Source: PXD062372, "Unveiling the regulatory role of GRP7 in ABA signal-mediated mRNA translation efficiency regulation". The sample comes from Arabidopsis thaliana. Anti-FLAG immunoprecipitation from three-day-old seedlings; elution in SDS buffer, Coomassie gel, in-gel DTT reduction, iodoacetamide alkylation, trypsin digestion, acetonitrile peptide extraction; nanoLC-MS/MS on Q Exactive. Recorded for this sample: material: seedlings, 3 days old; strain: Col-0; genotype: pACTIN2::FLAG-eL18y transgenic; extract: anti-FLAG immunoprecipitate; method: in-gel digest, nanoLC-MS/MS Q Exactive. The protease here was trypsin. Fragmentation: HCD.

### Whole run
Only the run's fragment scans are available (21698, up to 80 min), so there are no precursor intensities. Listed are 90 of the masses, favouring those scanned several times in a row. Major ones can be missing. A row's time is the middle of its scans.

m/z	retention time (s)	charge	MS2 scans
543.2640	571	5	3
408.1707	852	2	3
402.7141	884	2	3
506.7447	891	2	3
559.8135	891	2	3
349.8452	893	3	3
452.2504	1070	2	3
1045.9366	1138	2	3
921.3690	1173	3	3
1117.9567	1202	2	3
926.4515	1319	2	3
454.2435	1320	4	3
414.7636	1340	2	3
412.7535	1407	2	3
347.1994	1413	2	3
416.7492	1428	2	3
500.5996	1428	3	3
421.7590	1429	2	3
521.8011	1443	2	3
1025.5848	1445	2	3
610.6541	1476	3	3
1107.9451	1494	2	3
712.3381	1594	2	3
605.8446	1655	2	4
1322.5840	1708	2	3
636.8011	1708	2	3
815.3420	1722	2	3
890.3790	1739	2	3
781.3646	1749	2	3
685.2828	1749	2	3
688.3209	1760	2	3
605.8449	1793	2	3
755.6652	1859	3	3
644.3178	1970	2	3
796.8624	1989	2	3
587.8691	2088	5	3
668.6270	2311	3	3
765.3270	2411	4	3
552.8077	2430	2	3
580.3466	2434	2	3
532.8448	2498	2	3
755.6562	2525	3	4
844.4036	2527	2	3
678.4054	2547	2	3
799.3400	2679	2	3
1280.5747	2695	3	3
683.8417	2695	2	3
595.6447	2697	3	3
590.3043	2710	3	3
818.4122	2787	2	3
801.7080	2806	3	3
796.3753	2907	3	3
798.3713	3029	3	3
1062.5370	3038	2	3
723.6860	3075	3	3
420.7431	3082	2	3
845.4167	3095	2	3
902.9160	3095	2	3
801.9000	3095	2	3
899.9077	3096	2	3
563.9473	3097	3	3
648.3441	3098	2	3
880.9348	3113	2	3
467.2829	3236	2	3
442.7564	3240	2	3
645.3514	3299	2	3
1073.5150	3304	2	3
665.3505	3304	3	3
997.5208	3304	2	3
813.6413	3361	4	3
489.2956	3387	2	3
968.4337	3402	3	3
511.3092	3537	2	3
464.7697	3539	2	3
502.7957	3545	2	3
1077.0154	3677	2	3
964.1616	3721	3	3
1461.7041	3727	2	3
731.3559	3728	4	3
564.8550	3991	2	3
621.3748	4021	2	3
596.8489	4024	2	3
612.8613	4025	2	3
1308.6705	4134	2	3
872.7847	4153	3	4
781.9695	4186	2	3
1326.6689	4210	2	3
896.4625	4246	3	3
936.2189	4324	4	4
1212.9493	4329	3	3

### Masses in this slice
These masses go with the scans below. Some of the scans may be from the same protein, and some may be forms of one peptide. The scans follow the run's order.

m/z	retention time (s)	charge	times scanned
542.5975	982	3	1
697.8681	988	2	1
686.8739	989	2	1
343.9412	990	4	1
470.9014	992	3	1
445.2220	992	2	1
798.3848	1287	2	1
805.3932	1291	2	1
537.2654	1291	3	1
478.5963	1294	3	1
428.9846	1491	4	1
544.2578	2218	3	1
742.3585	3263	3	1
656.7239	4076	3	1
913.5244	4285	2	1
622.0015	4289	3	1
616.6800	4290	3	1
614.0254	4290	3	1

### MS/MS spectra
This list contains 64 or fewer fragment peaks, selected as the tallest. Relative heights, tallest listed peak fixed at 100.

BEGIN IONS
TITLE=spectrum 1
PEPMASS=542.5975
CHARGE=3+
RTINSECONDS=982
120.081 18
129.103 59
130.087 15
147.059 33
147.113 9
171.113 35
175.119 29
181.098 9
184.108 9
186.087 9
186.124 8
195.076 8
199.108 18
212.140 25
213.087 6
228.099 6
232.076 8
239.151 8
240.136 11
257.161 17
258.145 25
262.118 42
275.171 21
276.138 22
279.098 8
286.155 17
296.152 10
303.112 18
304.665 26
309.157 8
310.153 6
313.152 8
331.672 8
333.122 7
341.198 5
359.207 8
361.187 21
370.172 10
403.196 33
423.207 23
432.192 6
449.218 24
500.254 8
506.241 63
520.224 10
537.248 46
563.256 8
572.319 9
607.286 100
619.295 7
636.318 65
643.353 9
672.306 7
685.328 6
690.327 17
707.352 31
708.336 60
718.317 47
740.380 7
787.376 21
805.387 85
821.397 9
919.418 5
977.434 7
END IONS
Shortlist: {"M[Oxidation]KFNVANPTTGC[Propionamide]QK": "90%"}
Peak assignments: [(120.081, "immonium F"), (129.103, "y1-H2O"), (130.087, "y1-NH3"), (147.113, "y1"), (171.113, "int VA"), (181.098, "int PT-H2O"), (186.087, "int AN"), (199.108, "int PT"), (212.140, "b2-CH4SO"), (232.076, "int GC[Propionamide]"), (257.161, "y2-H2O"), (258.145, "y2-NH3"), (262.118, "int FN"), (275.171, "y2"), (276.138, "b2"), (303.112, "int C[Propionamide]Q"), (310.153, "b5-NH3++"), (313.152, "int NPT"), (333.122, "int TGC[Propionamide]"), (359.207, "b3-CH4SO"), (361.187, "int FNV"), (403.196, "y7++"), (423.207, "b3"), (432.192, "y3-NH3"), (449.218, "y3"), (506.241, "y4"), (520.224, "b4-NH3"), (537.248, "b4"), (572.319, "b5-CH4SO"), (607.286, "y5"), (619.295, "b5-NH3"), (636.318, "b5"), (643.353, "b6-CH4SO"), (690.327, "b6-NH3"), (707.352, "b6"), (708.336, "y6"), (787.376, "y7-H2O"), (805.387, "y7"), (821.397, "b7"), (919.418, "y8")]

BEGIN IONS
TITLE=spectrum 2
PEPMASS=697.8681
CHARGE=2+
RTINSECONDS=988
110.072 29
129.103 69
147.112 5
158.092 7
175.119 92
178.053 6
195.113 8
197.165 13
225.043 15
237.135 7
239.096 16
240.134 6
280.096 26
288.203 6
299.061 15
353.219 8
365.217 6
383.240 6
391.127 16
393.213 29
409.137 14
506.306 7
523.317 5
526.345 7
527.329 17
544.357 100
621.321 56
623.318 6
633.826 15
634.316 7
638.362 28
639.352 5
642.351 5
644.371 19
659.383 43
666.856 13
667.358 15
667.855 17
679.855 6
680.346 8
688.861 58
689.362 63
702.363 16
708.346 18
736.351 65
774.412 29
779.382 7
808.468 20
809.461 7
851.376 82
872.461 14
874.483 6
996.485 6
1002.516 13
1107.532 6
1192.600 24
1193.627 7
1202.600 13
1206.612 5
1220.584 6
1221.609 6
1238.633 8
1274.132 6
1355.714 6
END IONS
Shortlist: {"KLEIDDDQKLR with a sodium ion in place of a proton (+21.982 Da); the site is not settled": "90%"}
Peak assignments: [(158.092, "y1-NH3"), (175.119, "y1"), (288.203, "y2"), (365.217, "a3"), (393.213, "b3"), (526.345, "y4-H2O"), (527.329, "y4-NH3"), (544.357, "y4"), (621.321, "b5"), (633.826, "y10++"), (642.351, "y5-NH3"), (659.383, "y5"), (688.861, "p-H2O++"), (689.362, "p-H2O++ isotope"), (736.351, "b6"), (774.412, "y6"), (851.376, "b7"), (1002.516, "y8"), (1107.532, "b9"), (1202.600, "b10-H2O")]

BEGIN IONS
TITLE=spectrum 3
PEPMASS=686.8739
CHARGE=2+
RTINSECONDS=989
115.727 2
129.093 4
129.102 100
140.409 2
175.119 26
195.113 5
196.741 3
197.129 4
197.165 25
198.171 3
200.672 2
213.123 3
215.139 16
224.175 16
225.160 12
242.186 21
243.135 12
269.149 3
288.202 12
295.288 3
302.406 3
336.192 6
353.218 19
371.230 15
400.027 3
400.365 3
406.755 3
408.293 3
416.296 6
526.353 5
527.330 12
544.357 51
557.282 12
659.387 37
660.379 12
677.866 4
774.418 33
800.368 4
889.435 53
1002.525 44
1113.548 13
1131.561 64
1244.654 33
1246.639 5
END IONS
Compared with scan 2, the neutral mass is about 21.99 Da lighter. The peaks in common include scan 2's y1, y2, y4, y5, y6 and y8. Moved by the same mass: that scan's b3 to 371.230.
Shortlist: {"KLEIDDDQKLR": "99%"}
Peak assignments: [(175.119, "y1"), (215.139, "int LE-CO"), (224.175, "b2-H2O"), (225.160, "b2-NH3"), (242.186, "b2"), (243.135, "int LE"), (288.202, "y2"), (353.218, "b3-H2O"), (371.230, "b3"), (416.296, "y3"), (527.330, "y4-NH3"), (544.357, "y4"), (557.282, "y9-H2O++"), (659.387, "y5"), (677.866, "p-H2O++"), (774.418, "y6"), (889.435, "y7"), (1002.525, "y8"), (1113.548, "y9-H2O"), (1131.561, "y9"), (1244.654, "y10")]

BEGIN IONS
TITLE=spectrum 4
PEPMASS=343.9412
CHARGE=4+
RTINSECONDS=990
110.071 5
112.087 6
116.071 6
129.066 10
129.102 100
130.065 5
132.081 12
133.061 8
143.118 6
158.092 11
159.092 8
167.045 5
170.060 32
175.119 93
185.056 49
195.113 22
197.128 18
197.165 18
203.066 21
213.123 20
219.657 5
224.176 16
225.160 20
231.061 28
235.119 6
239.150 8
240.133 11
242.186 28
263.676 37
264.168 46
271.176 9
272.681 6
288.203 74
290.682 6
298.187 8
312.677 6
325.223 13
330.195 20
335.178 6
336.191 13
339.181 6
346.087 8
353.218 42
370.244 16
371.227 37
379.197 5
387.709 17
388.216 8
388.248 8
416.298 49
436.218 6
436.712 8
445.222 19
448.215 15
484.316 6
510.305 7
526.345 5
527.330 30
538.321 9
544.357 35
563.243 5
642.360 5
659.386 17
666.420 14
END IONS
Same neutral mass as scan 3, in a different charge state and at about the same time. Recurring here: scan 3's b2, b3, y1, y2, y3, y4 and y5.
Shortlist: {"KLEIDDDQKLR": "99%"}
Peak assignments: [(112.087, "immonium R-NH3"), (158.092, "y1-NH3"), (175.119, "y1"), (203.066, "int DD-CO"), (224.176, "b2-H2O"), (225.160, "b2-NH3"), (231.061, "int DD"), (242.186, "b2"), (264.168, "y4-NH3++"), (271.176, "y2-NH3"), (272.681, "y4++"), (288.203, "y2"), (330.195, "y5++"), (346.087, "int DDD"), (353.218, "b3-H2O"), (370.244, "int QKL"), (371.227, "b3"), (379.197, "y6-NH3++"), (387.709, "y6++"), (416.298, "y3"), (436.218, "y7-H2O++"), (436.712, "y7-NH3++"), (445.222, "y7++"), (484.316, "b4"), (526.345, "y4-H2O"), (527.330, "y4-NH3"), (544.357, "y4"), (642.360, "y5-NH3"), (659.386, "y5")]

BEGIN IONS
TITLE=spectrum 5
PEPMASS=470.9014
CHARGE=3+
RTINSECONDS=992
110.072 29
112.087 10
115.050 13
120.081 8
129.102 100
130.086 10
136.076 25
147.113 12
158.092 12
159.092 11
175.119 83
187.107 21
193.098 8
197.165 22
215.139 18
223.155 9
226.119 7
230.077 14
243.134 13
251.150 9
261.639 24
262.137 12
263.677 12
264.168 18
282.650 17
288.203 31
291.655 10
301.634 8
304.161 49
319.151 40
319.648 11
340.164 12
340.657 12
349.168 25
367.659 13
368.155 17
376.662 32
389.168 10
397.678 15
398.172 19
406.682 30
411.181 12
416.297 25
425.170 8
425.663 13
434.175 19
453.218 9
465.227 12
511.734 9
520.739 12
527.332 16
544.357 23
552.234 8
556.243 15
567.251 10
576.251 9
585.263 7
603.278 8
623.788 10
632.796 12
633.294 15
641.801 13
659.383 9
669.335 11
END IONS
Against scan 4, this peptide measures about 37.95 Da heavier. Shared peaks include scan 4's y1, y2, y3, y4 and y5. Shifted by that mass, divided by the ion's charge: that scan's y6++ to 406.682.
Shortlist: {"KLEIDDDQKLR, carrying a calcium ion in place of two protons (+37.947 Da) at an undetermined site": "90%"}
Peak assignments: [(112.087, "immonium R-NH3"), (158.092, "y1-NH3"), (175.119, "y1"), (215.139, "int LE-CO"), (243.134, "int LE"), (264.168, "y4-NH3++"), (288.203, "y2"), (367.659, "b6-H2O++"), (376.662, "b6++"), (397.678, "y6-H2O++"), (398.172, "y6-NH3++"), (406.682, "y6++"), (416.297, "y3"), (425.170, "b7-H2O++"), (425.663, "b7-NH3++"), (434.175, "b7++"), (465.227, "p-NH3+++"), (511.734, "y8-H2O++"), (520.739, "y8++"), (527.332, "y4-NH3"), (544.357, "y4"), (576.251, "y9-H2O++"), (585.263, "y9++"), (632.796, "y10-H2O++"), (633.294, "y10-NH3++"), (641.801, "y10++"), (659.383, "y5")]

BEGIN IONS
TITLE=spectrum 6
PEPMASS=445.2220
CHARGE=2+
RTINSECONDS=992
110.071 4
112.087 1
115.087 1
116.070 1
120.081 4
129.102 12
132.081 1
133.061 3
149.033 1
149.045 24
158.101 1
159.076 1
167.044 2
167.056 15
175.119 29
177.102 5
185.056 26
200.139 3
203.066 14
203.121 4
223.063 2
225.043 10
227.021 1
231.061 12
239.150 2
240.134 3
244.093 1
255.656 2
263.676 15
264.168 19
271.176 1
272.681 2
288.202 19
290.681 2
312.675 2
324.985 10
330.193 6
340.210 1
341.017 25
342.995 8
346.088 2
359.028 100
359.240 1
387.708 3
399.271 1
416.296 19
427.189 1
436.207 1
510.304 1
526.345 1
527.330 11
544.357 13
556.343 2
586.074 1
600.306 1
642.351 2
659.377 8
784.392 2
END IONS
Relative to scan 3, the neutral mass is about 483.30 Da lighter. The peaks in common include scan 3's y1, y2, y3, y4 and y5.
Shortlist: {"DDDQKLR": "99%"}
Peak assignments: [(112.087, "immonium R-NH3"), (175.119, "y1"), (203.066, "a2"), (231.061, "b2"), (264.168, "y4-NH3++"), (271.176, "y2-NH3"), (272.681, "y4++"), (288.202, "y2"), (330.193, "y5++"), (346.088, "b3"), (387.708, "y6++"), (399.271, "y3-NH3"), (416.296, "y3"), (526.345, "y4-H2O"), (527.330, "y4-NH3"), (544.357, "y4"), (642.351, "y5-NH3"), (659.377, "y5")]

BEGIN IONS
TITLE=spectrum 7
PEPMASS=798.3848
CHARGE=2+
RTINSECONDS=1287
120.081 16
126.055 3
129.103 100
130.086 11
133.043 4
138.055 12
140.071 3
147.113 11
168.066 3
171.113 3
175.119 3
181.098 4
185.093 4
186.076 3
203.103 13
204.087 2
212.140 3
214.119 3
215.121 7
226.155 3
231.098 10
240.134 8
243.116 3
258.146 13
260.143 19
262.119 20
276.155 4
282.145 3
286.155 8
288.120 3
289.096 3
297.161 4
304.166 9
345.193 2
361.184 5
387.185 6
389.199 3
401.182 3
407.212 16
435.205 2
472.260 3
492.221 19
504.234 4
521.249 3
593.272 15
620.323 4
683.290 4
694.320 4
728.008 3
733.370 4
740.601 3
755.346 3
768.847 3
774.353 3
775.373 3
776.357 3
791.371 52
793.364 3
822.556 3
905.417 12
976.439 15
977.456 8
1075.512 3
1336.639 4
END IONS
Shortlist: {"MKFNVANPTTGC[Carbamidomethyl]QK": "99%"}
Peak assignments: [(120.081, "immonium F"), (129.103, "y1-H2O"), (130.086, "y1-NH3"), (133.043, "immonium C(cam)"), (147.113, "y1"), (171.113, "int VA"), (185.093, "int TT-H2O"), (203.103, "int TT"), (214.119, "int NV"), (243.116, "b2-NH3"), (258.146, "y2-NH3"), (260.143, "b2"), (262.119, "int FN"), (289.096, "int C[Carbamidomethyl]Q"), (387.185, "y7-H2O++"), (389.199, "b3-H2O"), (407.212, "b3"), (435.205, "y3"), (492.221, "y4"), (504.234, "b4-NH3"), (521.249, "b4"), (593.272, "y5"), (620.323, "b5"), (694.320, "y6"), (774.353, "y7-NH3"), (791.371, "y7"), (905.417, "y8"), (976.439, "y9"), (1075.512, "y10"), (1336.639, "y12")]

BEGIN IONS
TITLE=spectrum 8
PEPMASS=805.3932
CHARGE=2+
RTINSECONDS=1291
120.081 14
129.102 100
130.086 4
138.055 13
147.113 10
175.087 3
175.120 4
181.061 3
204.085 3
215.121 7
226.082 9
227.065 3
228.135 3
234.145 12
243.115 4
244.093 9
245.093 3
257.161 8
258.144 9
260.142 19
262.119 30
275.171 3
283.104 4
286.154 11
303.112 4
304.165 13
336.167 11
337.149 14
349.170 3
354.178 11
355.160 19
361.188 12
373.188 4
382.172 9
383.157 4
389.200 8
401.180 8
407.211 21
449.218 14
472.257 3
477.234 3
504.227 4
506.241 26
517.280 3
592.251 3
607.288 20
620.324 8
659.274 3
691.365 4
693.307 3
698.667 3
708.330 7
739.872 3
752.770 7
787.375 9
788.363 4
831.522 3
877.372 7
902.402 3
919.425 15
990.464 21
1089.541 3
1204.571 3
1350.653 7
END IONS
Against scan 7, the neutral mass is about 14.02 Da heavier. The peaks in common include scan 7's b2, b3, b5 and y1. Shifted by that mass: scan 7's y3 to 449.218, y4 to 506.241, y5 to 607.288, y6 to 708.330, y8 to 919.425.
Shortlist: {"MKFNVANPTTGC[Propionamide]QK": "90%"}
Peak assignments: [(120.081, "immonium F"), (129.102, "y1-H2O"), (130.086, "y1-NH3"), (147.113, "y1"), (243.115, "b2-NH3"), (257.161, "y2-H2O"), (258.144, "y2-NH3"), (260.142, "b2"), (275.171, "y2"), (361.188, "int FNV"), (389.200, "b3-H2O"), (407.211, "b3"), (449.218, "y3"), (504.227, "b4-NH3"), (506.241, "y4"), (607.288, "y5"), (620.324, "b5"), (691.365, "b6"), (708.330, "y6"), (739.872, "y13++"), (787.375, "y7-H2O"), (902.402, "y8-NH3"), (919.425, "y8"), (990.464, "y9"), (1089.541, "y10"), (1350.653, "y12")]

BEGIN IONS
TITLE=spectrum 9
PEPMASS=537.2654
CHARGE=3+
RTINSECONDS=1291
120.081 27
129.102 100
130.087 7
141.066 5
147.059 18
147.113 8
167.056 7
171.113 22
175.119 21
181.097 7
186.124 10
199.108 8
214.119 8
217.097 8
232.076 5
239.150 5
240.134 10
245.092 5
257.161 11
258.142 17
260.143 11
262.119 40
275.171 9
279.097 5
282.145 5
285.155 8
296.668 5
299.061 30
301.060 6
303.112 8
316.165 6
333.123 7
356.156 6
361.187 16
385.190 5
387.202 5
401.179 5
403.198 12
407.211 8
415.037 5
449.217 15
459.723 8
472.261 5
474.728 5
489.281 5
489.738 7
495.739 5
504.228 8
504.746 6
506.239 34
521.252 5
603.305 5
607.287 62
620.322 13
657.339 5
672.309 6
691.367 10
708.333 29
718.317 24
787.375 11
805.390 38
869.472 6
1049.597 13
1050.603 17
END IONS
The same neutral mass as scan 8, in a different charge state and at about the same time. Shared peaks include scan 8's b3, b5, y1, y2, y3, y4, y5 and y6.
Shortlist: {"MKFNVANPTTGC[Propionamide]QK": "90%"}
Peak assignments: [(120.081, "immonium F"), (129.102, "y1-H2O"), (130.087, "y1-NH3"), (147.113, "y1"), (257.161, "y2-H2O"), (258.142, "y2-NH3"), (260.143, "b2"), (275.171, "y2"), (285.155, "int NVA"), (333.123, "int TGC[Propionamide]"), (361.187, "int FNV"), (407.211, "b3"), (449.217, "y3"), (489.281, "int KFNV"), (495.739, "y9++"), (504.228, "b4-NH3"), (506.239, "y4"), (521.252, "b4"), (607.287, "y5"), (620.322, "b5"), (708.333, "y6"), (787.375, "y7-H2O"), (805.390, "p++")]

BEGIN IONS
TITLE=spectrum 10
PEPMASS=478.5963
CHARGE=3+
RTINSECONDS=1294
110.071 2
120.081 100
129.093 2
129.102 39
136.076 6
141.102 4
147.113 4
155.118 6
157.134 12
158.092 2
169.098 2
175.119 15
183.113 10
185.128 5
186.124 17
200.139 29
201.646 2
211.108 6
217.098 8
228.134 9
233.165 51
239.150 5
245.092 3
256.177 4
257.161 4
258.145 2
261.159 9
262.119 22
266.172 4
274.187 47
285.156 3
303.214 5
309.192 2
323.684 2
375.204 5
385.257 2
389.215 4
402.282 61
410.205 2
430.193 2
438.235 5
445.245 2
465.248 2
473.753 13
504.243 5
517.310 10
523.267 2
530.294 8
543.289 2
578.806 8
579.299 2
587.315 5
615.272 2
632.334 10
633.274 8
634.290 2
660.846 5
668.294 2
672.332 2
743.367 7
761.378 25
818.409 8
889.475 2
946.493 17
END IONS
Shortlist: {"LFNLGKEDDVRK": "99%"}
Peak assignments: [(120.081, "immonium F"), (129.102, "y1-H2O"), (147.113, "y1"), (186.124, "int GK"), (200.139, "int NL-CO"), (201.646, "y3++"), (228.134, "int NL"), (233.165, "a2"), (256.177, "int VR"), (258.145, "int KE"), (261.159, "b2"), (262.119, "int FN"), (285.156, "int NLG"), (303.214, "y2"), (375.204, "b3"), (385.257, "y3-NH3"), (402.282, "y3"), (430.193, "int GKED"), (445.245, "y7++"), (473.753, "y8++"), (517.310, "y4"), (530.294, "y9++"), (578.806, "y10-NH3++"), (587.315, "y10++"), (632.334, "y5"), (660.846, "y11++"), (743.367, "y6-H2O"), (761.378, "y6"), (889.475, "y7"), (946.493, "y8")]

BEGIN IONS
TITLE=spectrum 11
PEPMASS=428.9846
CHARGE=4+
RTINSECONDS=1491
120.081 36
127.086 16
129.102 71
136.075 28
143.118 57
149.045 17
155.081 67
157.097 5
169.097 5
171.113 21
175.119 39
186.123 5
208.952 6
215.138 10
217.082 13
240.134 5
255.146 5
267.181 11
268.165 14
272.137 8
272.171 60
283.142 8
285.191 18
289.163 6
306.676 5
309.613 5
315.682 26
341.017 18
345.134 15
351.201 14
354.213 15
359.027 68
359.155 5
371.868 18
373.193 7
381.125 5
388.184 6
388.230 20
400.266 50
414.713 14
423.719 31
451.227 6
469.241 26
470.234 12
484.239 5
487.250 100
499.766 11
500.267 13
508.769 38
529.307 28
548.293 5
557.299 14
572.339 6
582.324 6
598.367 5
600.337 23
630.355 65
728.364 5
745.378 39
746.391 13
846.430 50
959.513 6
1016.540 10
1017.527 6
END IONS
Shortlist: {"KGVSDLPGLTDTEKPR": "99%"}
Peak assignments: [(127.086, "int PG-CO"), (129.102, "int GV-CO"), (143.118, "int GL-CO"), (155.081, "int PG"), (157.097, "int GV"), (169.097, "b2-NH3"), (171.113, "int GL"), (175.119, "y1"), (186.123, "b2"), (215.138, "int LT"), (217.082, "int TD"), (255.146, "y2-NH3"), (267.181, "b3-H2O"), (268.165, "b3-NH3"), (272.171, "y2"), (285.191, "b3"), (306.676, "y5-H2O++"), (315.682, "y5++"), (354.213, "b4-H2O"), (359.155, "int GVSD"), (371.868, "y10+++"), (373.193, "y6++"), (400.266, "y3"), (414.713, "y7-H2O++"), (423.719, "y7++"), (469.241, "b5-H2O"), (484.239, "int PGLTD"), (487.250, "b5"), (499.766, "y9-H2O++"), (500.267, "y9-H2O++ isotope"), (508.769, "y9++"), (529.307, "y4"), (548.293, "y10-H2O++"), (557.299, "y10++"), (572.339, "a6"), (582.324, "b6-H2O"), (600.337, "b6"), (630.355, "y5"), (728.364, "y6-NH3"), (745.378, "y6"), (846.430, "y7"), (959.513, "y8"), (1016.540, "y9")]

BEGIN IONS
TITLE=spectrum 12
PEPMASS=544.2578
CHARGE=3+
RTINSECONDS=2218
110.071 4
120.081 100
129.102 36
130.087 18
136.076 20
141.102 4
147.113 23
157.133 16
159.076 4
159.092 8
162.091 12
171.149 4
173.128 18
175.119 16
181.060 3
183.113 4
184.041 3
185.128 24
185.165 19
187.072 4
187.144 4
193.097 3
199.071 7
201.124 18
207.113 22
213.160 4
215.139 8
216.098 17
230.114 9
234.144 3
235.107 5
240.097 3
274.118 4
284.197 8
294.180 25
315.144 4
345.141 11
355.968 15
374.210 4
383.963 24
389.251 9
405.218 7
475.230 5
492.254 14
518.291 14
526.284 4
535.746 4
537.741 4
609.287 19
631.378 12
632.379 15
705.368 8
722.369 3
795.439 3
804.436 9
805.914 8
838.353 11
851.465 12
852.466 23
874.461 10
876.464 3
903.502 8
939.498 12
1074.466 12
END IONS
Shortlist: {"ISQEVSGDALGEEFK, carrying a sodium ion in place of a proton (+21.982 Da) at an undetermined site": "45%", "LSQEVSGDALGEEFK and a sodium ion in place of a proton (+21.982 Da), position not fixed by the fragments": "45%"}
Mass alone cannot separate the I and L versions.
Peak assignments for the leading candidate: [(120.081, "immonium F"), (129.102, "y1-H2O"), (130.087, "y1-NH3"), (147.113, "y1"), (173.128, "a2"), (183.113, "b2-H2O"), (201.124, "b2"), (294.180, "y2"), (345.141, "int SQE"), (537.741, "y10++"), (609.287, "y5"), (722.369, "y6"), (838.353, "b8"), (1074.466, "y10")]

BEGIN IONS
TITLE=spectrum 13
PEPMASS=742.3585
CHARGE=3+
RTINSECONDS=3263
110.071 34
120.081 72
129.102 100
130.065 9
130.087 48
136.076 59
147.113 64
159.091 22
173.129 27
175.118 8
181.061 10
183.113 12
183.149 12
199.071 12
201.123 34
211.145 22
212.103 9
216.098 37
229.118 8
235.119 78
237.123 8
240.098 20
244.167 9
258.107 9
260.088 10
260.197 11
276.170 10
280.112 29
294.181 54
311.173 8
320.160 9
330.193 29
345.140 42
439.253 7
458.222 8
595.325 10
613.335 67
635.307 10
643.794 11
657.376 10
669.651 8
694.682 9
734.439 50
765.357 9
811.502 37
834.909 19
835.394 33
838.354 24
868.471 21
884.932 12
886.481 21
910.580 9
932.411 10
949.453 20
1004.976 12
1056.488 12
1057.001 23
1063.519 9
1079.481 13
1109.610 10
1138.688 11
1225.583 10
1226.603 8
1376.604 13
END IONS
Shortlist: {"ISQEVSGDALGEEFKGYVFK, carrying a sodium ion in place of a proton (+21.982 Da) at an undetermined site": "45%", "LSQEVSGDALGEEFKGYVFK plus a sodium ion in place of a proton (+21.982 Da), site not determined": "45%"}
Mass alone cannot separate the I and L versions.
Peak assignments for the leading candidate: [(120.081, "immonium F"), (129.102, "y1-H2O"), (130.087, "y1-NH3"), (136.076, "immonium Y"), (147.113, "y1"), (173.129, "a2"), (183.113, "b2-H2O"), (201.123, "b2"), (276.170, "y2-H2O"), (294.181, "y2"), (311.173, "b3-H2O"), (320.160, "int GYV"), (345.140, "int SQE"), (458.222, "b4"), (613.335, "y5"), (834.909, "y15++"), (835.394, "b16++"), (838.354, "b8"), (1056.488, "y19++"), (1079.481, "b11")]

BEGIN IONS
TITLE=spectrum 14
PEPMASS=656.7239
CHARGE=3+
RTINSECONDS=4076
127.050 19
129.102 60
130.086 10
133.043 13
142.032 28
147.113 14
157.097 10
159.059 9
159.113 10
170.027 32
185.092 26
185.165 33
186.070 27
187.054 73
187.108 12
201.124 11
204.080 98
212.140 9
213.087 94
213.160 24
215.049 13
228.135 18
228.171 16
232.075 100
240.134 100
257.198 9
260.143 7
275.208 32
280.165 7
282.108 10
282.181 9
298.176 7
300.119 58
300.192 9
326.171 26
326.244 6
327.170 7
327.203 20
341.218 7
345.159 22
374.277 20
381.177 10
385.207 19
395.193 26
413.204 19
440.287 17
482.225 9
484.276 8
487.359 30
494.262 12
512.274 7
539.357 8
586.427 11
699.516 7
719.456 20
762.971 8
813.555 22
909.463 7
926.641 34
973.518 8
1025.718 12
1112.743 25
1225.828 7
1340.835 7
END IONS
Shortlist: {"GC[Propionamide]IVSPDLSVLNLVIVKK": "75%"}
Peak assignments: [(129.102, "y1-H2O"), (130.086, "y1-NH3"), (147.113, "y1"), (204.080, "a2"), (232.075, "b2"), (257.198, "y2-H2O"), (275.208, "y2"), (282.108, "int SPD-H2O"), (282.181, "int IVS-H2O"), (300.119, "int SPD"), (300.192, "int IVS"), (326.171, "int PDL"), (326.244, "int LVI"), (327.203, "int VLN"), (341.218, "int LNL"), (345.159, "b3"), (374.277, "y3"), (413.204, "int SPDL"), (440.287, "int VLNL"), (487.359, "y4"), (512.274, "int PDLSV"), (586.427, "y5"), (699.516, "y6"), (719.456, "y13++"), (762.971, "y14++"), (813.555, "y7"), (926.641, "y8"), (1025.718, "y9"), (1112.743, "y10"), (1225.828, "y11")]

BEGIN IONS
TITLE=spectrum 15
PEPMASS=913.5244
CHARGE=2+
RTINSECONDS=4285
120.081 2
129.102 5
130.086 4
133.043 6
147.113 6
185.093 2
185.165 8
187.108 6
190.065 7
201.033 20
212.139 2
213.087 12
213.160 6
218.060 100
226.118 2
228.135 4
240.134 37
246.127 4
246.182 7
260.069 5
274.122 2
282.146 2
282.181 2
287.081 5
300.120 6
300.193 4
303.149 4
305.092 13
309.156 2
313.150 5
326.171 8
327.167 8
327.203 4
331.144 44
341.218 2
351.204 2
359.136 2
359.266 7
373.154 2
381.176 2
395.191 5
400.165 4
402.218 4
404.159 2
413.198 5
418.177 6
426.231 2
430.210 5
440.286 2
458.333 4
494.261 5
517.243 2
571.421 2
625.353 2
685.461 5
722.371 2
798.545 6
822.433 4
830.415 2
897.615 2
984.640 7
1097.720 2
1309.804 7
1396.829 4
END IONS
Shortlist: {"GC[Carbamidomethyl]IVSPDLSVLNLVIVK": "99%"}
Peak assignments: [(129.102, "y1-H2O"), (130.086, "y1-NH3"), (133.043, "immonium C(cam)"), (147.113, "y1"), (185.093, "int SP"), (185.165, "int IV-CO"), (187.108, "int VS"), (190.065, "a2"), (213.087, "int PD"), (213.160, "int IV"), (218.060, "b2"), (228.135, "int LN"), (246.127, "int C[Carbamidomethyl]I-CO"), (246.182, "y2"), (274.122, "int C[Carbamidomethyl]I"), (282.181, "int IVS-H2O"), (300.120, "int SPD"), (300.193, "int IVS"), (303.149, "a3"), (326.171, "int PDL"), (327.203, "int VLN"), (331.144, "b3"), (341.218, "int LNL"), (359.266, "y3"), (402.218, "a4"), (430.210, "b4"), (440.286, "int VLNL"), (458.333, "y4"), (517.243, "b5"), (571.421, "y5"), (625.353, "int PDLSVL"), (685.461, "y6"), (798.545, "y7"), (897.615, "y8"), (984.640, "y9"), (1097.720, "y10"), (1309.804, "y12"), (1396.829, "y13")]

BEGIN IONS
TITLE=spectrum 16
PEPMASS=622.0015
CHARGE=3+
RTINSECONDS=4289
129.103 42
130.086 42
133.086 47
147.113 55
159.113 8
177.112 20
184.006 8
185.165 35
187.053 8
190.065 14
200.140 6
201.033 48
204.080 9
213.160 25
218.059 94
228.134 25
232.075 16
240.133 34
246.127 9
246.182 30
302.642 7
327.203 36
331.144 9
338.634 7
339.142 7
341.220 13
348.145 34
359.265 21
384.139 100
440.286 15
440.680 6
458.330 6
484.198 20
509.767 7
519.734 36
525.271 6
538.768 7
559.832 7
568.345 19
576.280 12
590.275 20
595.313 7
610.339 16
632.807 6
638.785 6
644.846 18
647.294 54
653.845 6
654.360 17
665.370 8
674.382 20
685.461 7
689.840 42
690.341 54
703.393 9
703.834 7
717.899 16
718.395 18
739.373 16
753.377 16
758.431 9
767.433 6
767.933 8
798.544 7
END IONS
Relative to scan 15, this peptide measures about 37.95 Da heavier. Shared peaks include that scan's b2, b3, y1, y2, y3, y4, y6 and y7.
Shortlist: {"GC[Carbamidomethyl]IVSPDLSVLNLVIVK, carrying a calcium ion in place of two protons (+37.947 Da) at an undetermined site": "90%"}
Peak assignments: [(129.103, "y1-H2O"), (130.086, "y1-NH3"), (147.113, "y1"), (190.065, "a2"), (218.059, "b2"), (246.182, "y2"), (327.203, "int VLN"), (331.144, "b3"), (341.220, "int LNL"), (359.265, "y3"), (440.286, "int VLNL"), (458.330, "y4"), (665.370, "y12-H2O++"), (674.382, "y12++"), (685.461, "y6"), (717.899, "y13++"), (718.395, "y13++ isotope"), (758.431, "y14-H2O++"), (767.433, "y14++"), (767.933, "y14++ isotope"), (798.544, "y7")]

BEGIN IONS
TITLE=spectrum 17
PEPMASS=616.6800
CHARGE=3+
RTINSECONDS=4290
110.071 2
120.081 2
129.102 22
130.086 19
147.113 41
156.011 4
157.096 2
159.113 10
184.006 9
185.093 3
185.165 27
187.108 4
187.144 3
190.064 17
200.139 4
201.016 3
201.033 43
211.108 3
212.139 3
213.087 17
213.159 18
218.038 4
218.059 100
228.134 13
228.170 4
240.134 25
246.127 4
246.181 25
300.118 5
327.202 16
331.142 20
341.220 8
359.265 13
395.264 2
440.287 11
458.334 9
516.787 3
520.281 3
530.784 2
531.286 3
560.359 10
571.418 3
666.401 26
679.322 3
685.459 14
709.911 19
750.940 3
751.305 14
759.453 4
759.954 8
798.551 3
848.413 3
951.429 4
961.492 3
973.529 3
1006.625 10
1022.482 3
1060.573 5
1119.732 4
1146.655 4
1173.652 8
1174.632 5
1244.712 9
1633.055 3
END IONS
Shortlist: unknown

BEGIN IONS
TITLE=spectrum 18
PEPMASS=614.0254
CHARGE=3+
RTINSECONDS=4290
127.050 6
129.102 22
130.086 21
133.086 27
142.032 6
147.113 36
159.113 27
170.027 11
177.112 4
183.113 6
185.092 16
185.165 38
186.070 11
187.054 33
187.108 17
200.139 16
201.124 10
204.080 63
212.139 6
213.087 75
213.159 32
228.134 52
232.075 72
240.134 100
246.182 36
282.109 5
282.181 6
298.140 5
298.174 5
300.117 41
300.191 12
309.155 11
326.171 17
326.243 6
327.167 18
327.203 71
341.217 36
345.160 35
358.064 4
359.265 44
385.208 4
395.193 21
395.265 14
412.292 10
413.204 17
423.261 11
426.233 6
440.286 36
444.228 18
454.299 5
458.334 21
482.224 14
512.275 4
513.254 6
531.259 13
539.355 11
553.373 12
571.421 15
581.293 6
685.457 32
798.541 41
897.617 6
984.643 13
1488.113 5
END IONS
Against scan 15, this peptide measures about 14.02 Da heavier. The peaks in common include that scan's y2, y3, y4, y5, y6, y7, y8 and y9. Shifted by that mass: that scan's b2 to 232.075, b3 to 345.160, b4 to 444.228, b5 to 531.259.
Shortlist: {"GC[Propionamide]IVSPDLSVLNLVIVK": "75%"}
Peak assignments: [(129.102, "y1-H2O"), (130.086, "y1-NH3"), (147.113, "y1"), (204.080, "a2"), (232.075, "b2"), (246.182, "y2"), (282.109, "int SPD-H2O"), (282.181, "int IVS-H2O"), (300.117, "int SPD"), (300.191, "int IVS"), (326.171, "int PDL"), (326.243, "int LVI"), (327.203, "int VLN"), (341.217, "int LNL"), (345.160, "b3"), (359.265, "y3"), (413.204, "int SPDL"), (440.286, "int VLNL"), (444.228, "b4"), (458.334, "y4"), (512.275, "int PDLSV"), (513.254, "b5-H2O"), (531.259, "b5"), (571.421, "y5"), (685.457, "y6"), (798.541, "y7"), (897.617, "y8"), (984.643, "y9")]

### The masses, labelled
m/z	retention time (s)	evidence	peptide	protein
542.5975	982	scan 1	M[Oxidation]KFNVANPTTGC[Propionamide]QK	RPS6B (or a close relative)
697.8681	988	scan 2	KLEIDDDQKLR with a sodium ion in place of a proton (+21.982 Da) (unlocalised)	RPS6B (or a close relative)
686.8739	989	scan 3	KLEIDDDQKLR	RPS6B (or a close relative)
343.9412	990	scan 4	KLEIDDDQKLR	RPS6B (or a close relative)
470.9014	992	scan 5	KLEIDDDQKLR, carrying a calcium ion in place of two protons (+37.947 Da) at an undetermined site	RPS6B (or a close relative)
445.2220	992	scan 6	DDDQKLR	RPS6B (or a close relative)
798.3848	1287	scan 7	MKFNVANPTTGC[Carbamidomethyl]QK	RPS6B (or a close relative)
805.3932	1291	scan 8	MKFNVANPTTGC[Propionamide]QK	RPS6B (or a close relative)
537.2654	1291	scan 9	MKFNVANPTTGC[Propionamide]QK	RPS6B (or a close relative)
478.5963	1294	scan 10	LFNLGKEDDVRK	RPS6B
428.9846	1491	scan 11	KGVSDLPGLTDTEKPR	RPS6B
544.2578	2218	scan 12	ISQEVSGDALGEEFK with a sodium ion in place of a proton (+21.982 Da); the site is not settled (I or L uncertain)	RPS6B (or a close relative)
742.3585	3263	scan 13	ISQEVSGDALGEEFKGYVFK and a sodium ion in place of a proton (+21.982 Da), position not fixed by the fragments (I or L uncertain)	RPS6B (or a close relative)
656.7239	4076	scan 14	GC[Propionamide]IVSPDLSVLNLVIVKK (uncertain)	RPS6B (or a close relative), if the peptide is right
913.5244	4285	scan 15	GC[Carbamidomethyl]IVSPDLSVLNLVIVK	RPS6B (or a close relative)
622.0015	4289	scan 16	GC[Carbamidomethyl]IVSPDLSVLNLVIVK with a calcium ion in place of two protons (+37.947 Da) (unlocalised)	RPS6B (or a close relative)
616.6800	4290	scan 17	unlabelled	-
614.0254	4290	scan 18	GC[Propionamide]IVSPDLSVLNLVIVK (uncertain)	RPS6B (or a close relative), if the peptide is right

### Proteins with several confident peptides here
- Scans 1, 2, 3, 4, 5, 6, 7, 8, 9, 10, 11, 12, 13, 15 and 16: 8 peptides of Small ribosomal subunit protein eS6y (RPS6B, P51430). These scans cover residues 1-25, 32-51, 101-133 and 146-157 of its 249 residues. 6 of the peptides could also come from a close relative. Scans 14 and 18 may belong here too.